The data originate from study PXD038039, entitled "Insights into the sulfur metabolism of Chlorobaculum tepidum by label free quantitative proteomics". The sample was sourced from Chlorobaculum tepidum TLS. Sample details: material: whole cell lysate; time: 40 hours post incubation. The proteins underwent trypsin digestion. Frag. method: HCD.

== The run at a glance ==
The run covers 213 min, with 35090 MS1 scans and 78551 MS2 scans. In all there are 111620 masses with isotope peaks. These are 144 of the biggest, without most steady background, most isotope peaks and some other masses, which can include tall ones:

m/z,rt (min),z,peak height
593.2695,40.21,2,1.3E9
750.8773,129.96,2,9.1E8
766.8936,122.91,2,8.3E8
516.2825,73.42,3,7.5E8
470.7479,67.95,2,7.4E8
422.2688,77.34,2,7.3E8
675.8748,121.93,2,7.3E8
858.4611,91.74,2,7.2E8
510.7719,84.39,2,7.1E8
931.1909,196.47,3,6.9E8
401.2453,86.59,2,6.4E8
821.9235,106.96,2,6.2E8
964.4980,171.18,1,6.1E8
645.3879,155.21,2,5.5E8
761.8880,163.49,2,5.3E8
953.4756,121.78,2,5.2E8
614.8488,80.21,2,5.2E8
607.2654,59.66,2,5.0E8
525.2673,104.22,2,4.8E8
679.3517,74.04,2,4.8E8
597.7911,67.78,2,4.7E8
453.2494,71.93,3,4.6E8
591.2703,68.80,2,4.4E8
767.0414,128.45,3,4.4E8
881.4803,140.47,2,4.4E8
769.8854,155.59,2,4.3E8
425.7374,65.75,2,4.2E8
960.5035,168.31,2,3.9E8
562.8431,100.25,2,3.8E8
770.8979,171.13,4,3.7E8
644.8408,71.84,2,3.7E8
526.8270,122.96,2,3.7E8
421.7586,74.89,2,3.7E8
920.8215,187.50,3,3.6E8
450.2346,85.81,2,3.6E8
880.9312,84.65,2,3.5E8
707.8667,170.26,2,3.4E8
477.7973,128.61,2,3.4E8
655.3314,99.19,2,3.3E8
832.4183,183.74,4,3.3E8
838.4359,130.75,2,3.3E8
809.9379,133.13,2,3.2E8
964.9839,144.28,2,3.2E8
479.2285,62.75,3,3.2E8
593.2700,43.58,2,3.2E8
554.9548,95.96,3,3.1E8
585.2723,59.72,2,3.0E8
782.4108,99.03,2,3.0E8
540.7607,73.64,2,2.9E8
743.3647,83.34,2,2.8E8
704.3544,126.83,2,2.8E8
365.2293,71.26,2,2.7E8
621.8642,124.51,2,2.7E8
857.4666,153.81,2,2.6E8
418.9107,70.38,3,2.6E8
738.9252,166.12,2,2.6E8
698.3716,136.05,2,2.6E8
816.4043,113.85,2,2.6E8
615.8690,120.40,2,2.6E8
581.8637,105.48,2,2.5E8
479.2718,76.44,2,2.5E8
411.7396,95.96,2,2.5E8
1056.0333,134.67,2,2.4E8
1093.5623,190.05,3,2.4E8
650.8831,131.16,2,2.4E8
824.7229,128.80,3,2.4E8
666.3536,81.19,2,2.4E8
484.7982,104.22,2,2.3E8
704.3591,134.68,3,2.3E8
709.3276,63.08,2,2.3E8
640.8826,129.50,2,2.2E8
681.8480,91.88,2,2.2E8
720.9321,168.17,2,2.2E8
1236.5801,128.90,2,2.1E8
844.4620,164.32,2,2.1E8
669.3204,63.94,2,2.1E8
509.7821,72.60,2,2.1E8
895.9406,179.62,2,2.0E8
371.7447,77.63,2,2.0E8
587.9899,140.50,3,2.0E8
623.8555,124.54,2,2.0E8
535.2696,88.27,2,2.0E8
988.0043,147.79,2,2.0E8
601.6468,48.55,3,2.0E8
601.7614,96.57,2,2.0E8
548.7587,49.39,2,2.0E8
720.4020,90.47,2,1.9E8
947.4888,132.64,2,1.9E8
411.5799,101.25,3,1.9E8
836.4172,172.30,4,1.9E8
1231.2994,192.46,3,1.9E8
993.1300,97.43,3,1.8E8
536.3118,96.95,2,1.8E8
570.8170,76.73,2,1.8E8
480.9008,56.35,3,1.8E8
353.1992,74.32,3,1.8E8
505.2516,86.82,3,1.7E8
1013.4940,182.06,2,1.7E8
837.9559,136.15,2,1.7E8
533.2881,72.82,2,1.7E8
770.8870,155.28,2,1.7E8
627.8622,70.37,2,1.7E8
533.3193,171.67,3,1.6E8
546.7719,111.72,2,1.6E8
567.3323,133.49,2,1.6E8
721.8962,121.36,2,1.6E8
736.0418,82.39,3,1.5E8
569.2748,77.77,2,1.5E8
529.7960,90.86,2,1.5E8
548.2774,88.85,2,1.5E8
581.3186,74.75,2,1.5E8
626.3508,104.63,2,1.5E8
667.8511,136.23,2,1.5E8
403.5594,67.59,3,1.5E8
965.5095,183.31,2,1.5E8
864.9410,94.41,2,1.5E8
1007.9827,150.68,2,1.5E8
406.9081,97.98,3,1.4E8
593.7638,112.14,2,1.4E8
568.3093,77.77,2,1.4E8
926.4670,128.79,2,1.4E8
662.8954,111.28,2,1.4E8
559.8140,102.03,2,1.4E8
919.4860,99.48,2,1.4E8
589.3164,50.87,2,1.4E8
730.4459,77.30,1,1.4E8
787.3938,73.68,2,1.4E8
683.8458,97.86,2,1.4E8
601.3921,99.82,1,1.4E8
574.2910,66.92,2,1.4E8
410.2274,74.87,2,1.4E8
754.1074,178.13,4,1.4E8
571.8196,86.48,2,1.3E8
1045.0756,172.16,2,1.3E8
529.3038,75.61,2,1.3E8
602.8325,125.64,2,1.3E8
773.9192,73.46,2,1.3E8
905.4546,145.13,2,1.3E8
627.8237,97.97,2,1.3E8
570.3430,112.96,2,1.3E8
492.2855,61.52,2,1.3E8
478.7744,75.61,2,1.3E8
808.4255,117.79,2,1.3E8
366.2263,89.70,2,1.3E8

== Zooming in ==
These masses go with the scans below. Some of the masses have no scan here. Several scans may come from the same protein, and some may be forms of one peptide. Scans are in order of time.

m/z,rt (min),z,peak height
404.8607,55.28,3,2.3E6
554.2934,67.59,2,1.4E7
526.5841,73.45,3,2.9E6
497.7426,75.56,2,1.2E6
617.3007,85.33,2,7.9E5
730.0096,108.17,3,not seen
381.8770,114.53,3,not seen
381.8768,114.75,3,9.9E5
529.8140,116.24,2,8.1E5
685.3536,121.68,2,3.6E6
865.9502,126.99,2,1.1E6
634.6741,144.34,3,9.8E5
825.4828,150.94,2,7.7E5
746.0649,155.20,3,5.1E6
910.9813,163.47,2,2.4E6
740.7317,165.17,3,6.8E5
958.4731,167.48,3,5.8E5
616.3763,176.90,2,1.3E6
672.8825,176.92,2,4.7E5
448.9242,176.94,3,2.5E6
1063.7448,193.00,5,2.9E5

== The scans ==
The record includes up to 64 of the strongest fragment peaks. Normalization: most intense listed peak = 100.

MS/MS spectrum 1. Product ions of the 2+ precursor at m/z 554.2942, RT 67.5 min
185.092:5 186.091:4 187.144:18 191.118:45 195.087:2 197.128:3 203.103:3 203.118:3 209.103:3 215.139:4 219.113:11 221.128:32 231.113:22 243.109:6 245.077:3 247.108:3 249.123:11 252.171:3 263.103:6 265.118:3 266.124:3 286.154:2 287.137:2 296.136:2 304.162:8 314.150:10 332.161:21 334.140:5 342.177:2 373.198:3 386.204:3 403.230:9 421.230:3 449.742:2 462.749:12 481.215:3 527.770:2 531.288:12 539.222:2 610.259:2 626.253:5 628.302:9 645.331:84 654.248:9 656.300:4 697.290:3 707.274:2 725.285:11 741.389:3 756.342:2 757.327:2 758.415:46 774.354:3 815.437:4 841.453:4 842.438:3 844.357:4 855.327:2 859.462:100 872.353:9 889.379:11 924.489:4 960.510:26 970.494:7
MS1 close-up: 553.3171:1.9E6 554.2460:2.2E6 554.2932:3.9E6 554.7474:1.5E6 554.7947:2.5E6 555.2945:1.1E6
Match: FTTINQVER [0.99]
From: Ribonuclease G (cafA, Q8KAA6)
Explained peaks:
| m/z | ion |
|---|---|
| 859.462 | y7 |
| 645.331 | y5 |
| 758.415 | y6 |
| 221.128 | a2 |
| 960.510 | y8 |
| 231.113 | b2-H2O |
| 332.161 | b3-H2O |
| 187.144 | internal TI-CO |
| 531.288 | y4 |
| 249.123 | b2 |
| 403.230 | y3 |
| 628.302 | y5-NH3 |
| 304.162 | y2 |
| 243.109 | internal NQ |
| 185.092 | internal TT-H2O |
| 215.139 | internal TI |
| 841.453 | y7-H2O |
| 842.438 | y7-NH3 |
| 386.204 | y3-NH3 |
| 421.230 | y7-H2O++ |
| 203.103 | internal TT |
| 197.128 | internal TI-H2O |
| 741.389 | y6-NH3 |
| 342.177 | internal NQV |
| 286.154 | y2-H2O |
| 287.137 | y2-NH3 |

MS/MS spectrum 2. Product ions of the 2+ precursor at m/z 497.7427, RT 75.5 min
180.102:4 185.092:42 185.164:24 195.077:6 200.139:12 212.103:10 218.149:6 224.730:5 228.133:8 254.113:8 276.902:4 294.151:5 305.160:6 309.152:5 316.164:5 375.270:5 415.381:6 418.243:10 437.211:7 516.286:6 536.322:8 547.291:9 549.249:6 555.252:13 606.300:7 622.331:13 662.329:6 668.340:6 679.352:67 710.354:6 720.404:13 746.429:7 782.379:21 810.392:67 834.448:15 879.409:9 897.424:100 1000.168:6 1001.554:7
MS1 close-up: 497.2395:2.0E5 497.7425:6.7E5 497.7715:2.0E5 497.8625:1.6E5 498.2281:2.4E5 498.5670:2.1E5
Match: PSMGGFGSVR [0.99]
From: Glycerol kinase (glpK, Q8KFY5)
Explained peaks:
| m/z | ion |
|---|---|
| 897.424 | y9 |
| 810.392 | y8 |
| 679.352 | y7 |
| 185.092 | b2 |
| 622.331 | y6 |
| 418.243 | y4 |
| 879.409 | y9-H2O |
| 662.329 | y7-NH3 |

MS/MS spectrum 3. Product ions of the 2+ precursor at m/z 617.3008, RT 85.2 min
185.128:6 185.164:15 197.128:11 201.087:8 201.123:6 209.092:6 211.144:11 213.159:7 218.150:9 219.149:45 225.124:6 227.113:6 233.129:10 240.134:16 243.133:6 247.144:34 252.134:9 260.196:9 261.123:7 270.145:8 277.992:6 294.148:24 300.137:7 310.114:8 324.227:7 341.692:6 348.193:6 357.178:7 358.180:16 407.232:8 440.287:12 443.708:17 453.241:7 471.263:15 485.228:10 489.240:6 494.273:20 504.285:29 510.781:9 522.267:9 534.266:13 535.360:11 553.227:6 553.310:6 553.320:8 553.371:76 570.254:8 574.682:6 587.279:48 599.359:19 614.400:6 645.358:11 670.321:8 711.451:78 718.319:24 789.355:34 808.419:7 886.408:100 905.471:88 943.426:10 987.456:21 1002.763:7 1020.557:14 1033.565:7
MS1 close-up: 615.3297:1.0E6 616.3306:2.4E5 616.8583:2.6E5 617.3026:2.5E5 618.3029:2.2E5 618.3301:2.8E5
Match: VFTPAMPEGER [0.99]
From: Glycerol kinase (glpK, Q8KFY5)
Explained peaks:
| m/z | ion |
|---|---|
| 886.408 | y8 |
| 587.279 | y5 |
| 219.149 | a2 |
| 247.144 | b2 |
| 789.355 | y7 |
| 718.319 | y6 |
| 987.456 | y9 |
| 443.708 | y8++ |
| 485.228 | y9-H2O++ |
| 252.134 | internal TPA-H2O |
| 570.254 | y5-NH3 |
| 270.145 | internal TPA |
| 300.137 | internal PAM |
| 348.193 | b3 |

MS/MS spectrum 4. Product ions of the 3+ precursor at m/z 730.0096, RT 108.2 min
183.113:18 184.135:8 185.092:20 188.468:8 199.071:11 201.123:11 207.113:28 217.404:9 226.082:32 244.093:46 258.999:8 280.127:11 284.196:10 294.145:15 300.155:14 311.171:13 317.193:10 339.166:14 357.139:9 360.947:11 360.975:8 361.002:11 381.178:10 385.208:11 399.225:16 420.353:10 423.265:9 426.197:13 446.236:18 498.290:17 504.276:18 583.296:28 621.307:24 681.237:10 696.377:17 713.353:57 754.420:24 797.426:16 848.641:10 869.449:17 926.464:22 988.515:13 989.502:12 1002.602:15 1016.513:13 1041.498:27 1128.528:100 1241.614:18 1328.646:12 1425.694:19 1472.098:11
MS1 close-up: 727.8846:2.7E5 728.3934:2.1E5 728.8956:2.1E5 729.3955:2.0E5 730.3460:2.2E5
Match: ENLSFGDPSISDETIHEAAR [0.99]
From: ABC transporter, ATP-binding protein (CT0259, Q8KFR3)
Explained peaks:
| m/z | ion |
|---|---|
| 1128.528 | y10 |
| 713.353 | y13++ |
| 244.093 | b2 |
| 226.082 | b2-H2O |
| 583.296 | y5 |
| 1041.498 | y9 |
| 621.307 | y11++ |
| 926.464 | y8 |
| 185.092 | internal PS |
| 1425.694 | y13 |
| 446.236 | y4 |
| 183.113 | internal LS-H2O |
| 1241.614 | y11 |
| 696.377 | y6 |
| 797.426 | y7 |
| 339.166 | b3-H2O |
| 426.197 | b4-H2O |
| 1328.646 | y12 |
| 201.123 | internal LS |
| 385.208 | internal PSIS |
| 317.193 | y3 |
| 357.139 | internal GDPS |

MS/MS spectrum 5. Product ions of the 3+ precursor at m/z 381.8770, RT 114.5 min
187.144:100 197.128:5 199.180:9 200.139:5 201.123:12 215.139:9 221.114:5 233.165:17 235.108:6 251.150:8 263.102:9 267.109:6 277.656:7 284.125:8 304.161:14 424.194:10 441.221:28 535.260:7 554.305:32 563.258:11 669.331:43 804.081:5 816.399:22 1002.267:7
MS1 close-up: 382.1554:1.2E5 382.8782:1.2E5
Match: TLLFDIHER [0.99]
From: Glycerol kinase (glpK, Q8KFY5)
Explained peaks:
| m/z | ion |
|---|---|
| 187.144 | a2 |
| 669.331 | y5 |
| 554.305 | y4 |
| 441.221 | y3 |
| 816.399 | y6 |
| 304.161 | y2 |
| 424.194 | y3-NH3 |
| 263.102 | internal FD |
| 215.139 | b2 |
| 251.150 | internal IH |
| 277.656 | y4++ |
| 235.108 | internal FD-CO |
| 267.109 | internal HE |
| 197.128 | b2-H2O |
| 221.114 | y3++ |

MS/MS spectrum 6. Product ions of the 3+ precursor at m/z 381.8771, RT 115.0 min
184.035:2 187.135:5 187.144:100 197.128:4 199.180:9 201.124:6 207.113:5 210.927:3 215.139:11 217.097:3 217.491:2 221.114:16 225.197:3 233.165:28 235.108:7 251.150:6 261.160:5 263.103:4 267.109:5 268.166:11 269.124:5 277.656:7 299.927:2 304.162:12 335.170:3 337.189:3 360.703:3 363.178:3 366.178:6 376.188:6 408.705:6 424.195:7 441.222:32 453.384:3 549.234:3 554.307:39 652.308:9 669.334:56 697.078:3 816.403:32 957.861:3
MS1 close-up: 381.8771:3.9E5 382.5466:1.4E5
The same precursor as scan 5. The peaks in common include scan 5's b2, y2, y3, y3++, y4, y4++, y5 and y6.
Match: TLLFDIHER [0.99]
From: Glycerol kinase (glpK, Q8KFY5)
Explained peaks:
| m/z | ion |
|---|---|
| 187.144 | a2 |
| 669.334 | y5 |
| 554.307 | y4 |
| 441.222 | y3 |
| 816.403 | y6 |
| 233.165 | internal LF-CO |
| 221.114 | y3++ |
| 304.162 | y2 |
| 215.139 | b2 |
| 652.308 | y5-NH3 |
| 424.195 | y3-NH3 |
| 277.656 | y4++ |
| 235.108 | internal FD-CO |
| 366.178 | internal DIH |
| 251.150 | internal IH |
| 408.705 | y6++ |
| 376.188 | internal LFD |
| 261.160 | internal LF |
| 267.109 | internal HE |
| 263.103 | internal FD |
| 197.128 | b2-H2O |
| 335.170 | y5++ |

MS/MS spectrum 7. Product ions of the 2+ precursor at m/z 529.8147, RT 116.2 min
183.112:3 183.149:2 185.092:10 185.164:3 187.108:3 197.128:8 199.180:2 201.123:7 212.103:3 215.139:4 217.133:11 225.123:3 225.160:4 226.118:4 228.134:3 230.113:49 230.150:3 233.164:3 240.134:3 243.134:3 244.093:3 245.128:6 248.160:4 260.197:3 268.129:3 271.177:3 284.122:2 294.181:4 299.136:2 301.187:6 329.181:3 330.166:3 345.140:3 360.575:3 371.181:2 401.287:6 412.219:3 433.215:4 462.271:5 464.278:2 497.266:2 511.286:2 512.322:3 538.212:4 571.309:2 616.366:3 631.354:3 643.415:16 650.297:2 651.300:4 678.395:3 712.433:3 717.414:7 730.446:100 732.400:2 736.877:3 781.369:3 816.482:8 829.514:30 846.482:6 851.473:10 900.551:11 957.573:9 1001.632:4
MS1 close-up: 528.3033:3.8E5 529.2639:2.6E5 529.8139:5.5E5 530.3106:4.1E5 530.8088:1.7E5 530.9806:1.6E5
Match: TGAVSIELLR [0.99]
From: Threonylcarbamoyl-AMP synthase (CT1715, Q8KBR8)
Explained peaks:
| m/z | ion |
|---|---|
| 730.446 | y6 |
| 230.113 | b3 |
| 829.514 | y7 |
| 643.415 | y5 |
| 900.551 | y8 |
| 957.573 | y9 |
| 201.123 | internal SI |
| 401.287 | y3 |
| 301.187 | a4 |
| 215.139 | internal IE-CO |
| 330.166 | internal SIE |
| 271.177 | y2-NH3 |
| 225.123 | internal IE-H2O |
| 512.322 | y4-H2O |
| 712.433 | y6-H2O |
| 212.103 | b3-H2O |
| 187.108 | internal VS |
| 228.134 | internal GAV |
| 329.181 | b4 |
| 243.134 | internal IE |
| 183.112 | internal SI-H2O |
| 511.286 | b6-H2O |

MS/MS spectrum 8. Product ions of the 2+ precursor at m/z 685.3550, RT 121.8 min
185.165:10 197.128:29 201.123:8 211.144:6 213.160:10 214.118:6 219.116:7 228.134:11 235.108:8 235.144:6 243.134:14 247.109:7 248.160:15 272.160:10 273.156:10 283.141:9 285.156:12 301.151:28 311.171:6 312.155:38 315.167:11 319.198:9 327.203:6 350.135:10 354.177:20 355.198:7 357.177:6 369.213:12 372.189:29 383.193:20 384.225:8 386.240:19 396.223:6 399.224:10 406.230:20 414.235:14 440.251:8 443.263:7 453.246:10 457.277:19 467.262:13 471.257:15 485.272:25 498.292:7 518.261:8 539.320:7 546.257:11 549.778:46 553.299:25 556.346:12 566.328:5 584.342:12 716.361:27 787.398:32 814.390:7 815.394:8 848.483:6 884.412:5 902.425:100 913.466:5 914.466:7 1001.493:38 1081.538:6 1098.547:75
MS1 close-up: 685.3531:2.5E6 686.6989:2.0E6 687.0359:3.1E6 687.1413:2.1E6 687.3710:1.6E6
Match: TGLPVDAYFSATK [0.99]
From: Glycerol kinase (glpK, Q8KFY5)
Explained peaks:
| m/z | ion |
|---|---|
| 902.425 | y8 |
| 1098.547 | y10 |
| 549.778 | y10++ |
| 1001.493 | y9 |
| 312.155 | internal PVD |
| 787.398 | y7 |
| 197.128 | internal PV |
| 716.361 | y6 |
| 553.299 | y5 |
| 406.230 | y4 |
| 383.193 | internal PVDA |
| 248.160 | y2 |
| 369.213 | b4 |
| 546.257 | internal PVDAY |
| 350.135 | internal DAY |
| 272.160 | b3 |
| 319.198 | y3 |
| 235.108 | internal AY |
| 211.144 | internal LP |
| 884.412 | y8-H2O |

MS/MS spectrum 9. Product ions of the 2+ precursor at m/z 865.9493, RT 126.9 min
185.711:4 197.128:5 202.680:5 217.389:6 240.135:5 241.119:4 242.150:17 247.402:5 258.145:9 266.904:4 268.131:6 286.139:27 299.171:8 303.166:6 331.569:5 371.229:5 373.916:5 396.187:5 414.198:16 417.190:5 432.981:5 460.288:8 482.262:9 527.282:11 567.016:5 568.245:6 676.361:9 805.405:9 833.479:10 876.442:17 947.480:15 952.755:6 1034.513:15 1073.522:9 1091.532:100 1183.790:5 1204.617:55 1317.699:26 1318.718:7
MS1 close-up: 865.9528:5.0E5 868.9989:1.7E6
Match: DGLQLIGSAAESETIAR [0.99]
From: Glycerol kinase (glpK, Q8KFY5)
Explained peaks:
| m/z | ion |
|---|---|
| 1091.532 | y11 |
| 1204.617 | y12 |
| 286.139 | b3 |
| 1317.699 | y13 |
| 876.442 | y8 |
| 242.150 | internal LQ |
| 414.198 | b4 |
| 947.480 | y9 |
| 1034.513 | y10 |
| 527.282 | b5 |
| 676.361 | y6 |
| 258.145 | a3 |
| 805.405 | y7 |
| 1073.522 | y11-H2O |
| 460.288 | y4 |
| 299.171 | internal GLQ |
| 268.131 | b3-H2O |
| 396.187 | b4-H2O |
| 371.229 | internal LIGS |

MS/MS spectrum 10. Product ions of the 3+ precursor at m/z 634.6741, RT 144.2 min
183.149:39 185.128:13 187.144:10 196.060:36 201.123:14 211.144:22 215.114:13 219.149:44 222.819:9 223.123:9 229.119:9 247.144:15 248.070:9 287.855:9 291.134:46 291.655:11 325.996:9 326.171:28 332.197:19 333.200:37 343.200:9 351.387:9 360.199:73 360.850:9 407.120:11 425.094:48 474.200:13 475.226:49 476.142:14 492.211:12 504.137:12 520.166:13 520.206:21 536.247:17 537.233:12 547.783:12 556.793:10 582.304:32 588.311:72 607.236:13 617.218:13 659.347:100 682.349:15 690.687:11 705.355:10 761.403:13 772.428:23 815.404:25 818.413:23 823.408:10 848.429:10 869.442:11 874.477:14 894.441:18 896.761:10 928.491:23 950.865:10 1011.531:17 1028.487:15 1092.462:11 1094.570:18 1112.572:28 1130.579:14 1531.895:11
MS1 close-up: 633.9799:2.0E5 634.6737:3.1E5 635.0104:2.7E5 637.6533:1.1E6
Match: FVSSSHGLLTTLALDGAGR [0.90]
From: Glycerol kinase (glpK, Q8KFY5)
Explained peaks:
| m/z | ion |
|---|---|
| 659.347 | y7 |
| 360.199 | y4 |
| 588.311 | y6 |
| 475.226 | y5 |
| 219.149 | a2 |
| 1112.572 | b11-H2O |
| 815.404 | b8 |
| 772.428 | y8 |
| 928.491 | b9 |
| 1011.531 | b10-H2O |
| 247.144 | b2 |
| 1130.579 | b11 |
| 215.114 | y2-NH3 |
| 556.793 | b11-H2O++ |

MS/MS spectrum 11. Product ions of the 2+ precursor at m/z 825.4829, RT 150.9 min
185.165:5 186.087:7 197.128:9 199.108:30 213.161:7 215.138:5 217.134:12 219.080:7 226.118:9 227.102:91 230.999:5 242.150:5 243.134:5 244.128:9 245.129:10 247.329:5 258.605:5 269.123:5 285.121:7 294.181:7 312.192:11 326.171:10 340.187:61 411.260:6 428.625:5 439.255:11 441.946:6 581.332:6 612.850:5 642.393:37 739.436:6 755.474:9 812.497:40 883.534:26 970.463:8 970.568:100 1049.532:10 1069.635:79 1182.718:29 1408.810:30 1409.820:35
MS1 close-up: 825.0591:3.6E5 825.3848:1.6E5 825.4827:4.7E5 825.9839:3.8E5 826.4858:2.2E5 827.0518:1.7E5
Match: AAVPEIVSAGLPTIGVR [0.99]
From: Threonylcarbamoyl-AMP synthase (CT1715, Q8KBR8)
Explained peaks:
| m/z | ion |
|---|---|
| 970.568 | y10 |
| 227.102 | internal PE |
| 1069.635 | y11 |
| 340.187 | internal PEI |
| 812.497 | y8 |
| 642.393 | y6 |
| 1409.820 | y14 isotope |
| 1408.810 | y14 |
| 199.108 | internal PT |
| 1182.718 | y12 |
| 883.534 | y9 |
| 312.192 | internal LPT |
| 439.255 | internal VPEI |
| 326.171 | internal VPE |
| 197.128 | internal VP |
| 755.474 | y7 |
| 294.181 | internal LPT-H2O |
| 213.161 | internal IV |
| 581.332 | b6 |
| 242.150 | b3 |
| 243.134 | internal EI |
| 215.138 | internal TI |
| 185.165 | internal IV-CO |

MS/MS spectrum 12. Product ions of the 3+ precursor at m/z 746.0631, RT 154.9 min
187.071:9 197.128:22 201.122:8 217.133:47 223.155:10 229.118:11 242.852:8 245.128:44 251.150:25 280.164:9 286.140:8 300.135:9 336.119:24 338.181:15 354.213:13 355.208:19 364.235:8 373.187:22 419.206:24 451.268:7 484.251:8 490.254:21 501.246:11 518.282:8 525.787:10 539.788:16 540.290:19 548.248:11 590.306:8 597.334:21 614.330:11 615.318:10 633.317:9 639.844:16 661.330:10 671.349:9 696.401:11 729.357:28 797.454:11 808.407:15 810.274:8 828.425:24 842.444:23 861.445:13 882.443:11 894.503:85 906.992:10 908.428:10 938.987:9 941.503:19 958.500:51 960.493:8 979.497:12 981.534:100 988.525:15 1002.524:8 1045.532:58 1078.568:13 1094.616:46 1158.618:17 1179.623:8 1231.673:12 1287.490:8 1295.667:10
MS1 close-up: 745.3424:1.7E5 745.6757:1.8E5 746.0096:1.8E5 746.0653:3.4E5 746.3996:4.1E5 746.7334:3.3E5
Match: VPFQQLDLHISPTVLEPM(ox)R [0.99]
From: Ribonuclease G (cafA, Q8KAA6)
Explained peaks:
| m/z | ion |
|---|---|
| 981.534 | y9-CH4SO |
| 894.503 | y8-CH4SO |
| 1045.532 | y9 |
| 958.500 | y8 |
| 1094.616 | y10-CH4SO |
| 729.357 | internal PFQQLD |
| 419.206 | y3 |
| 828.425 | b7 |
| 373.187 | internal PFQ |
| 197.128 | b2 |
| 597.334 | y5-CH4SO |
| 355.208 | y3-CH4SO |
| 540.290 | b9++ isotope |
| 941.503 | b8 |
| 1158.618 | y10 |
| 539.788 | b9++ |
| 639.844 | b11++ |
| 338.181 | internal HIS |
| 861.445 | y7 |
| 1078.568 | b9 |
| 1231.673 | y11-CH4SO |
| 797.454 | y7-CH4SO |
| 614.330 | internal PFQQL |
| 696.401 | y6-CH4SO |
| 548.248 | y4 |
| 501.246 | internal PFQQ |
| 661.330 | y5 |
| 1295.667 | y11 |
| 286.140 | internal SPT |
| 364.235 | internal LHI |
| 484.251 | y4-CH4SO |
| 451.268 | internal LHIS |

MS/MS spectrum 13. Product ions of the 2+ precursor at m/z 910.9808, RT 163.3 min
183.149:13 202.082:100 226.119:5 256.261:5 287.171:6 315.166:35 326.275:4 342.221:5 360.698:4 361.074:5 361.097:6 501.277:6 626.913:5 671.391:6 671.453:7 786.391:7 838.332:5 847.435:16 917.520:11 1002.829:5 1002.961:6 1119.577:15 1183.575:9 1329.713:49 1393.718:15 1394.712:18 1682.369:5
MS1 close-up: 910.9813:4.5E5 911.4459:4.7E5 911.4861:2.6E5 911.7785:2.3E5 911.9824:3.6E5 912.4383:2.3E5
Match: SNILPLSDFGIM(ox)QITR [0.90]
From: Ribonuclease G (cafA, Q8KAA6)
Explained peaks:
| m/z | ion |
|---|---|
| 202.082 | b2 |
| 1329.713 | y12-CH4SO |
| 315.166 | b3 |
| 1394.712 | y12 isotope |
| 1119.577 | y10-CH4SO |
| 1393.718 | y12 |
| 917.520 | y8-CH4SO |
| 1183.575 | y10 |
| 287.171 | a3 |

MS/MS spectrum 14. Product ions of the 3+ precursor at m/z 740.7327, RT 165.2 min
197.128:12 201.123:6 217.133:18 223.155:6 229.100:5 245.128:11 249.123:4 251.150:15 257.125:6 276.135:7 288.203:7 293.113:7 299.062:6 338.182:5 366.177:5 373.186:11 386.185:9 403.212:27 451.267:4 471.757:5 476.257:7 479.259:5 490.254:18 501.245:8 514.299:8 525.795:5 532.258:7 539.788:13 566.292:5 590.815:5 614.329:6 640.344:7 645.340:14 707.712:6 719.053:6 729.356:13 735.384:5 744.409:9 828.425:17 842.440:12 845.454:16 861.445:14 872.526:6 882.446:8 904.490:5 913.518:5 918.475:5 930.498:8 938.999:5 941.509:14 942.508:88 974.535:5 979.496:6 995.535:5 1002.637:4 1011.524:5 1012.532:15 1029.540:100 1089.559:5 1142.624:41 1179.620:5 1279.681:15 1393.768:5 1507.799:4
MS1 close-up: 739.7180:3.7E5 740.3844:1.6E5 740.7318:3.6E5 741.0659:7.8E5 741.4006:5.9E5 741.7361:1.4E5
Against scan 12, the neutral mass is about 15.99 Da lighter. Shared peaks include scan 12's b2, b7, b8 and b9++. Moved by the same mass: that scan's y3 to 403.212, y4 to 532.258, y5 to 645.340, y7 to 845.454, y8 to 942.508.
Match: VPFQQLDLHISPTVLEPMR [0.99]
From: Ribonuclease G (cafA, Q8KAA6)
Explained peaks:
| m/z | ion |
|---|---|
| 1029.540 | y9 |
| 942.508 | y8 |
| 1142.624 | y10 |
| 403.212 | y3 |
| 217.133 | internal PF-CO |
| 828.425 | b7 |
| 845.454 | y7 |
| 1279.681 | y11 |
| 1012.532 | y17++ |
| 251.150 | internal LH |
| 941.509 | b8 |
| 645.340 | y5 |
| 539.788 | b9++ |
| 729.356 | internal PFQQLD |
| 197.128 | b2 |
| 373.186 | internal PFQ |
| 245.128 | internal PF |
| 744.409 | y6 |
| 386.185 | y3-NH3 |
| 501.245 | internal PFQQ |
| 640.344 | y11++ |
| 276.135 | internal FQ |
| 532.258 | y4 |
| 201.123 | internal IS |
| 614.329 | internal PFQQL |
| 707.712 | y18+++ |
| 257.125 | internal QQ |
| 223.155 | internal LH-CO |
| 1011.524 | y9-H2O |
| 938.999 | y16++ |
| 471.757 | y8++ |
| 913.518 | a8 |
| 479.259 | internal LDLH |
| 229.100 | internal PM |
| 338.182 | internal HIS |
| 366.177 | internal DLH |
| 451.267 | internal LHIS |
| 1507.799 | y13 |

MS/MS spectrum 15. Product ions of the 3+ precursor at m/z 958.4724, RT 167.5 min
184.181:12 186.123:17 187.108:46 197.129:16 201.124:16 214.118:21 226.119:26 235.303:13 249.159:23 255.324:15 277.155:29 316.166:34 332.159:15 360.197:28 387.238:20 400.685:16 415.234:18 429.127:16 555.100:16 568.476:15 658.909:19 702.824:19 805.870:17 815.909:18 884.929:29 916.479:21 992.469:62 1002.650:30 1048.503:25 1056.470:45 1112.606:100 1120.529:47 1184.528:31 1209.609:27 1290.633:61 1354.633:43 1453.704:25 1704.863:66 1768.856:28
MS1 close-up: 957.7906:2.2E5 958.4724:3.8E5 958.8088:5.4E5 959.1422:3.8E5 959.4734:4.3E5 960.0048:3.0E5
Match: SVESNGGVYLVPAFVGLGAPHWNM(ox)EAR [0.60]; alternatively another sequence or form [0.40]
From: Glycerol kinase (glpK, Q8KFY5), if the peptide is right
Explained peaks:
| m/z | ion |
|---|---|
| 1704.863 | y16-CH4SO |
| 992.469 | y8-CH4SO |
| 1290.633 | y12-CH4SO |
| 1120.529 | y10-CH4SO |
| 187.108 | b2 |
| 1056.470 | y8 |
| 1354.633 | y12 |
| 316.166 | internal PAF |
| 1184.528 | y10 |
| 884.929 | y16++ |
| 1768.856 | y16 |
| 226.119 | internal GAP |
| 1453.704 | y13 |
| 214.118 | internal GGV |
| 415.234 | internal VPAF |

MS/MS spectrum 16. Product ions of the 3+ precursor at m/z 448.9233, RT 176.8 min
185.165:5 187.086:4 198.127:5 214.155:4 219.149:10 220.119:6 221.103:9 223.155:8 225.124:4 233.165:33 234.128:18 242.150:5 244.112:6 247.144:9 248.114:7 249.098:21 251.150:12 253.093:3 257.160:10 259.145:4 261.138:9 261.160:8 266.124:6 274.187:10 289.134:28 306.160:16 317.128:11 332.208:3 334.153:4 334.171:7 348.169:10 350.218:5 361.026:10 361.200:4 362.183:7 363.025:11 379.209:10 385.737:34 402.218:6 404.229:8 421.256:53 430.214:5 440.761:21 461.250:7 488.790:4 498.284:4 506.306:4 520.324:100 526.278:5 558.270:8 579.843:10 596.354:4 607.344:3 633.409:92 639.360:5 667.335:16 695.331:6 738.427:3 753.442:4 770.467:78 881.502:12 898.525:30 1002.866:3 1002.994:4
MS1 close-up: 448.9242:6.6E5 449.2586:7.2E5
Match: WFLQHLVFVR [0.99]
From: Ribonuclease G (cafA, Q8KAA6)
Explained peaks:
| m/z | ion |
|---|---|
| 520.324 | y4 |
| 633.409 | y5 |
| 770.467 | y6 |
| 421.256 | y3 |
| 385.737 | y6++ |
| 233.165 | internal FL-CO |
| 898.525 | y7 |
| 306.160 | a2 |
| 881.502 | y7-NH3 |
| 251.150 | internal HL |
| 348.169 | b5-NH3++ |
| 379.209 | internal LQH |
| 257.160 | y2-NH3 |
| 219.149 | internal VF-CO |
| 274.187 | y2 |
| 579.843 | y9++ |
| 247.144 | internal VF |
| 223.155 | internal HL-CO |
| 261.160 | internal FL |
| 404.229 | y3-NH3 |
| 558.270 | b4-NH3 |
| 695.331 | b5-NH3 |
| 266.124 | internal QH |
| 242.150 | internal LQ |
| 526.278 | internal FLQH |
| 350.218 | internal HLV |
| 214.155 | internal LQ-CO |
| 753.442 | y6-NH3 |
| 506.306 | y8++ |
| 334.153 | b2 |

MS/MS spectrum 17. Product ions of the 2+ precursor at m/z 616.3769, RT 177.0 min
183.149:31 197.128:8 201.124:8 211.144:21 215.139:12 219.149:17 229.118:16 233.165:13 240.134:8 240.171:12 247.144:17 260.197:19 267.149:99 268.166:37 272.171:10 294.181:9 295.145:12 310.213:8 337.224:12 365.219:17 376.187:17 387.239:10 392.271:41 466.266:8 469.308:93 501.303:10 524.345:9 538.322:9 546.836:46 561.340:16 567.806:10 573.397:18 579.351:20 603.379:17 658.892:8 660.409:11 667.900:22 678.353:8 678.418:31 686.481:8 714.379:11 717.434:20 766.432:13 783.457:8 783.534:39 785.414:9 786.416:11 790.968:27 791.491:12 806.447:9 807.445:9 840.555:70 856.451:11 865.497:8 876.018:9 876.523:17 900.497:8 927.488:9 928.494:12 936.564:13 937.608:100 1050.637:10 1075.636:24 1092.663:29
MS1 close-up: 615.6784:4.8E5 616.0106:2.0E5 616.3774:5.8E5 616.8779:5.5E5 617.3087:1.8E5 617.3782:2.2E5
Match: FFPGPLTLVLK [0.99]
From: Threonylcarbamoyl-AMP synthase (CT1715, Q8KBR8)
Explained peaks:
| m/z | ion |
|---|---|
| 937.608 | y9 |
| 267.149 | a2 |
| 469.308 | y9++ |
| 840.555 | y8 |
| 392.271 | y7++ |
| 783.534 | y7 |
| 268.166 | internal GPL |
| 579.351 | internal PGPLTL |
| 260.197 | y2 |
| 573.397 | y5 |
| 365.219 | internal PGPL |
| 295.145 | b2 |
| 524.345 | internal PLTLV |
| 466.266 | internal PGPLT |
| 686.481 | y6 |

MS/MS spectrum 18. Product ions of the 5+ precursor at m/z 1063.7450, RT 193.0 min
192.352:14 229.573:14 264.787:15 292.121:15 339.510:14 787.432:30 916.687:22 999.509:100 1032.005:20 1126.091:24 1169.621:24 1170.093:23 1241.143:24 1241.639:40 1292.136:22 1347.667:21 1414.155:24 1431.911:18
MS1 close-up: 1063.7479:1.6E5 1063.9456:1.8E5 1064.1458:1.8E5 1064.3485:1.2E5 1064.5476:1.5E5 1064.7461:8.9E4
Match: none found

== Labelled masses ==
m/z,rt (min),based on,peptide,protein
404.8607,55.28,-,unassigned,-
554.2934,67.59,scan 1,FTTINQVER,cafA
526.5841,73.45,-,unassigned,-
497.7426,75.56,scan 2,PSMGGFGSVR,glpK
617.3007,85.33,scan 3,VFTPAMPEGER,glpK
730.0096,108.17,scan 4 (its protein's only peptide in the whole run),ENLSFGDPSISDETIHEAAR,"ABC transporter, ATP-binding protein (Q8KFR3) (rests on one peptide)"
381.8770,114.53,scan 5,TLLFDIHER,glpK
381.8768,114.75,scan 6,TLLFDIHER,glpK
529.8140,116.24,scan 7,TGAVSIELLR,Threonylcarbamoyl-AMP synthase (Q8KBR8)
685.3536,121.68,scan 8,TGLPVDAYFSATK,glpK
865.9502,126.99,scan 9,DGLQLIGSAAESETIAR,glpK
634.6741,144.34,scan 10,FVSSSHGLLTTLALDGAGR,glpK
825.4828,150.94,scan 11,AAVPEIVSAGLPTIGVR,Threonylcarbamoyl-AMP synthase (Q8KBR8)
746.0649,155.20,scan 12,VPFQQLDLHISPTVLEPM(ox)R,cafA
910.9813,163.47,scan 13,SNILPLSDFGIM(ox)QITR,cafA
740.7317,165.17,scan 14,VPFQQLDLHISPTVLEPMR,cafA
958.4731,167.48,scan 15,SVESNGGVYLVPAFVGLGAPHWNM(ox)EAR (uncertain),"glpK, if the peptide is right"
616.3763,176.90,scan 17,FFPGPLTLVLK,Threonylcarbamoyl-AMP synthase (Q8KBR8)
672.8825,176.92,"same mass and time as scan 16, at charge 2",WFLQHLVFVR,cafA
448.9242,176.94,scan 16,WFLQHLVFVR,cafA
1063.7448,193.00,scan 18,unassigned,-

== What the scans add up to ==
- Scans 1, 12, 13, 14 and 16: 4 peptides of Ribonuclease G (cafA, Q8KAA6). These scans cover residues 433-448, 476-484, 495-513 and 523-532 of its 560 residues.
- Scans 2, 3, 5, 6, 8, 9 and 10: 6 peptides of Glycerol kinase (glpK, Q8KFY5). These scans cover residues 120-132, 177-185, 207-216, 266-284, 305-321 and 456-466 of its 483 residues. Scan 15 may belong here too.
- Scans 7, 11 and 17: 3 peptides of Threonylcarbamoyl-AMP synthase (CT1715, Q8KBR8). These scans cover residues 85-95, 98-114 and 189-198 of its 323 residues.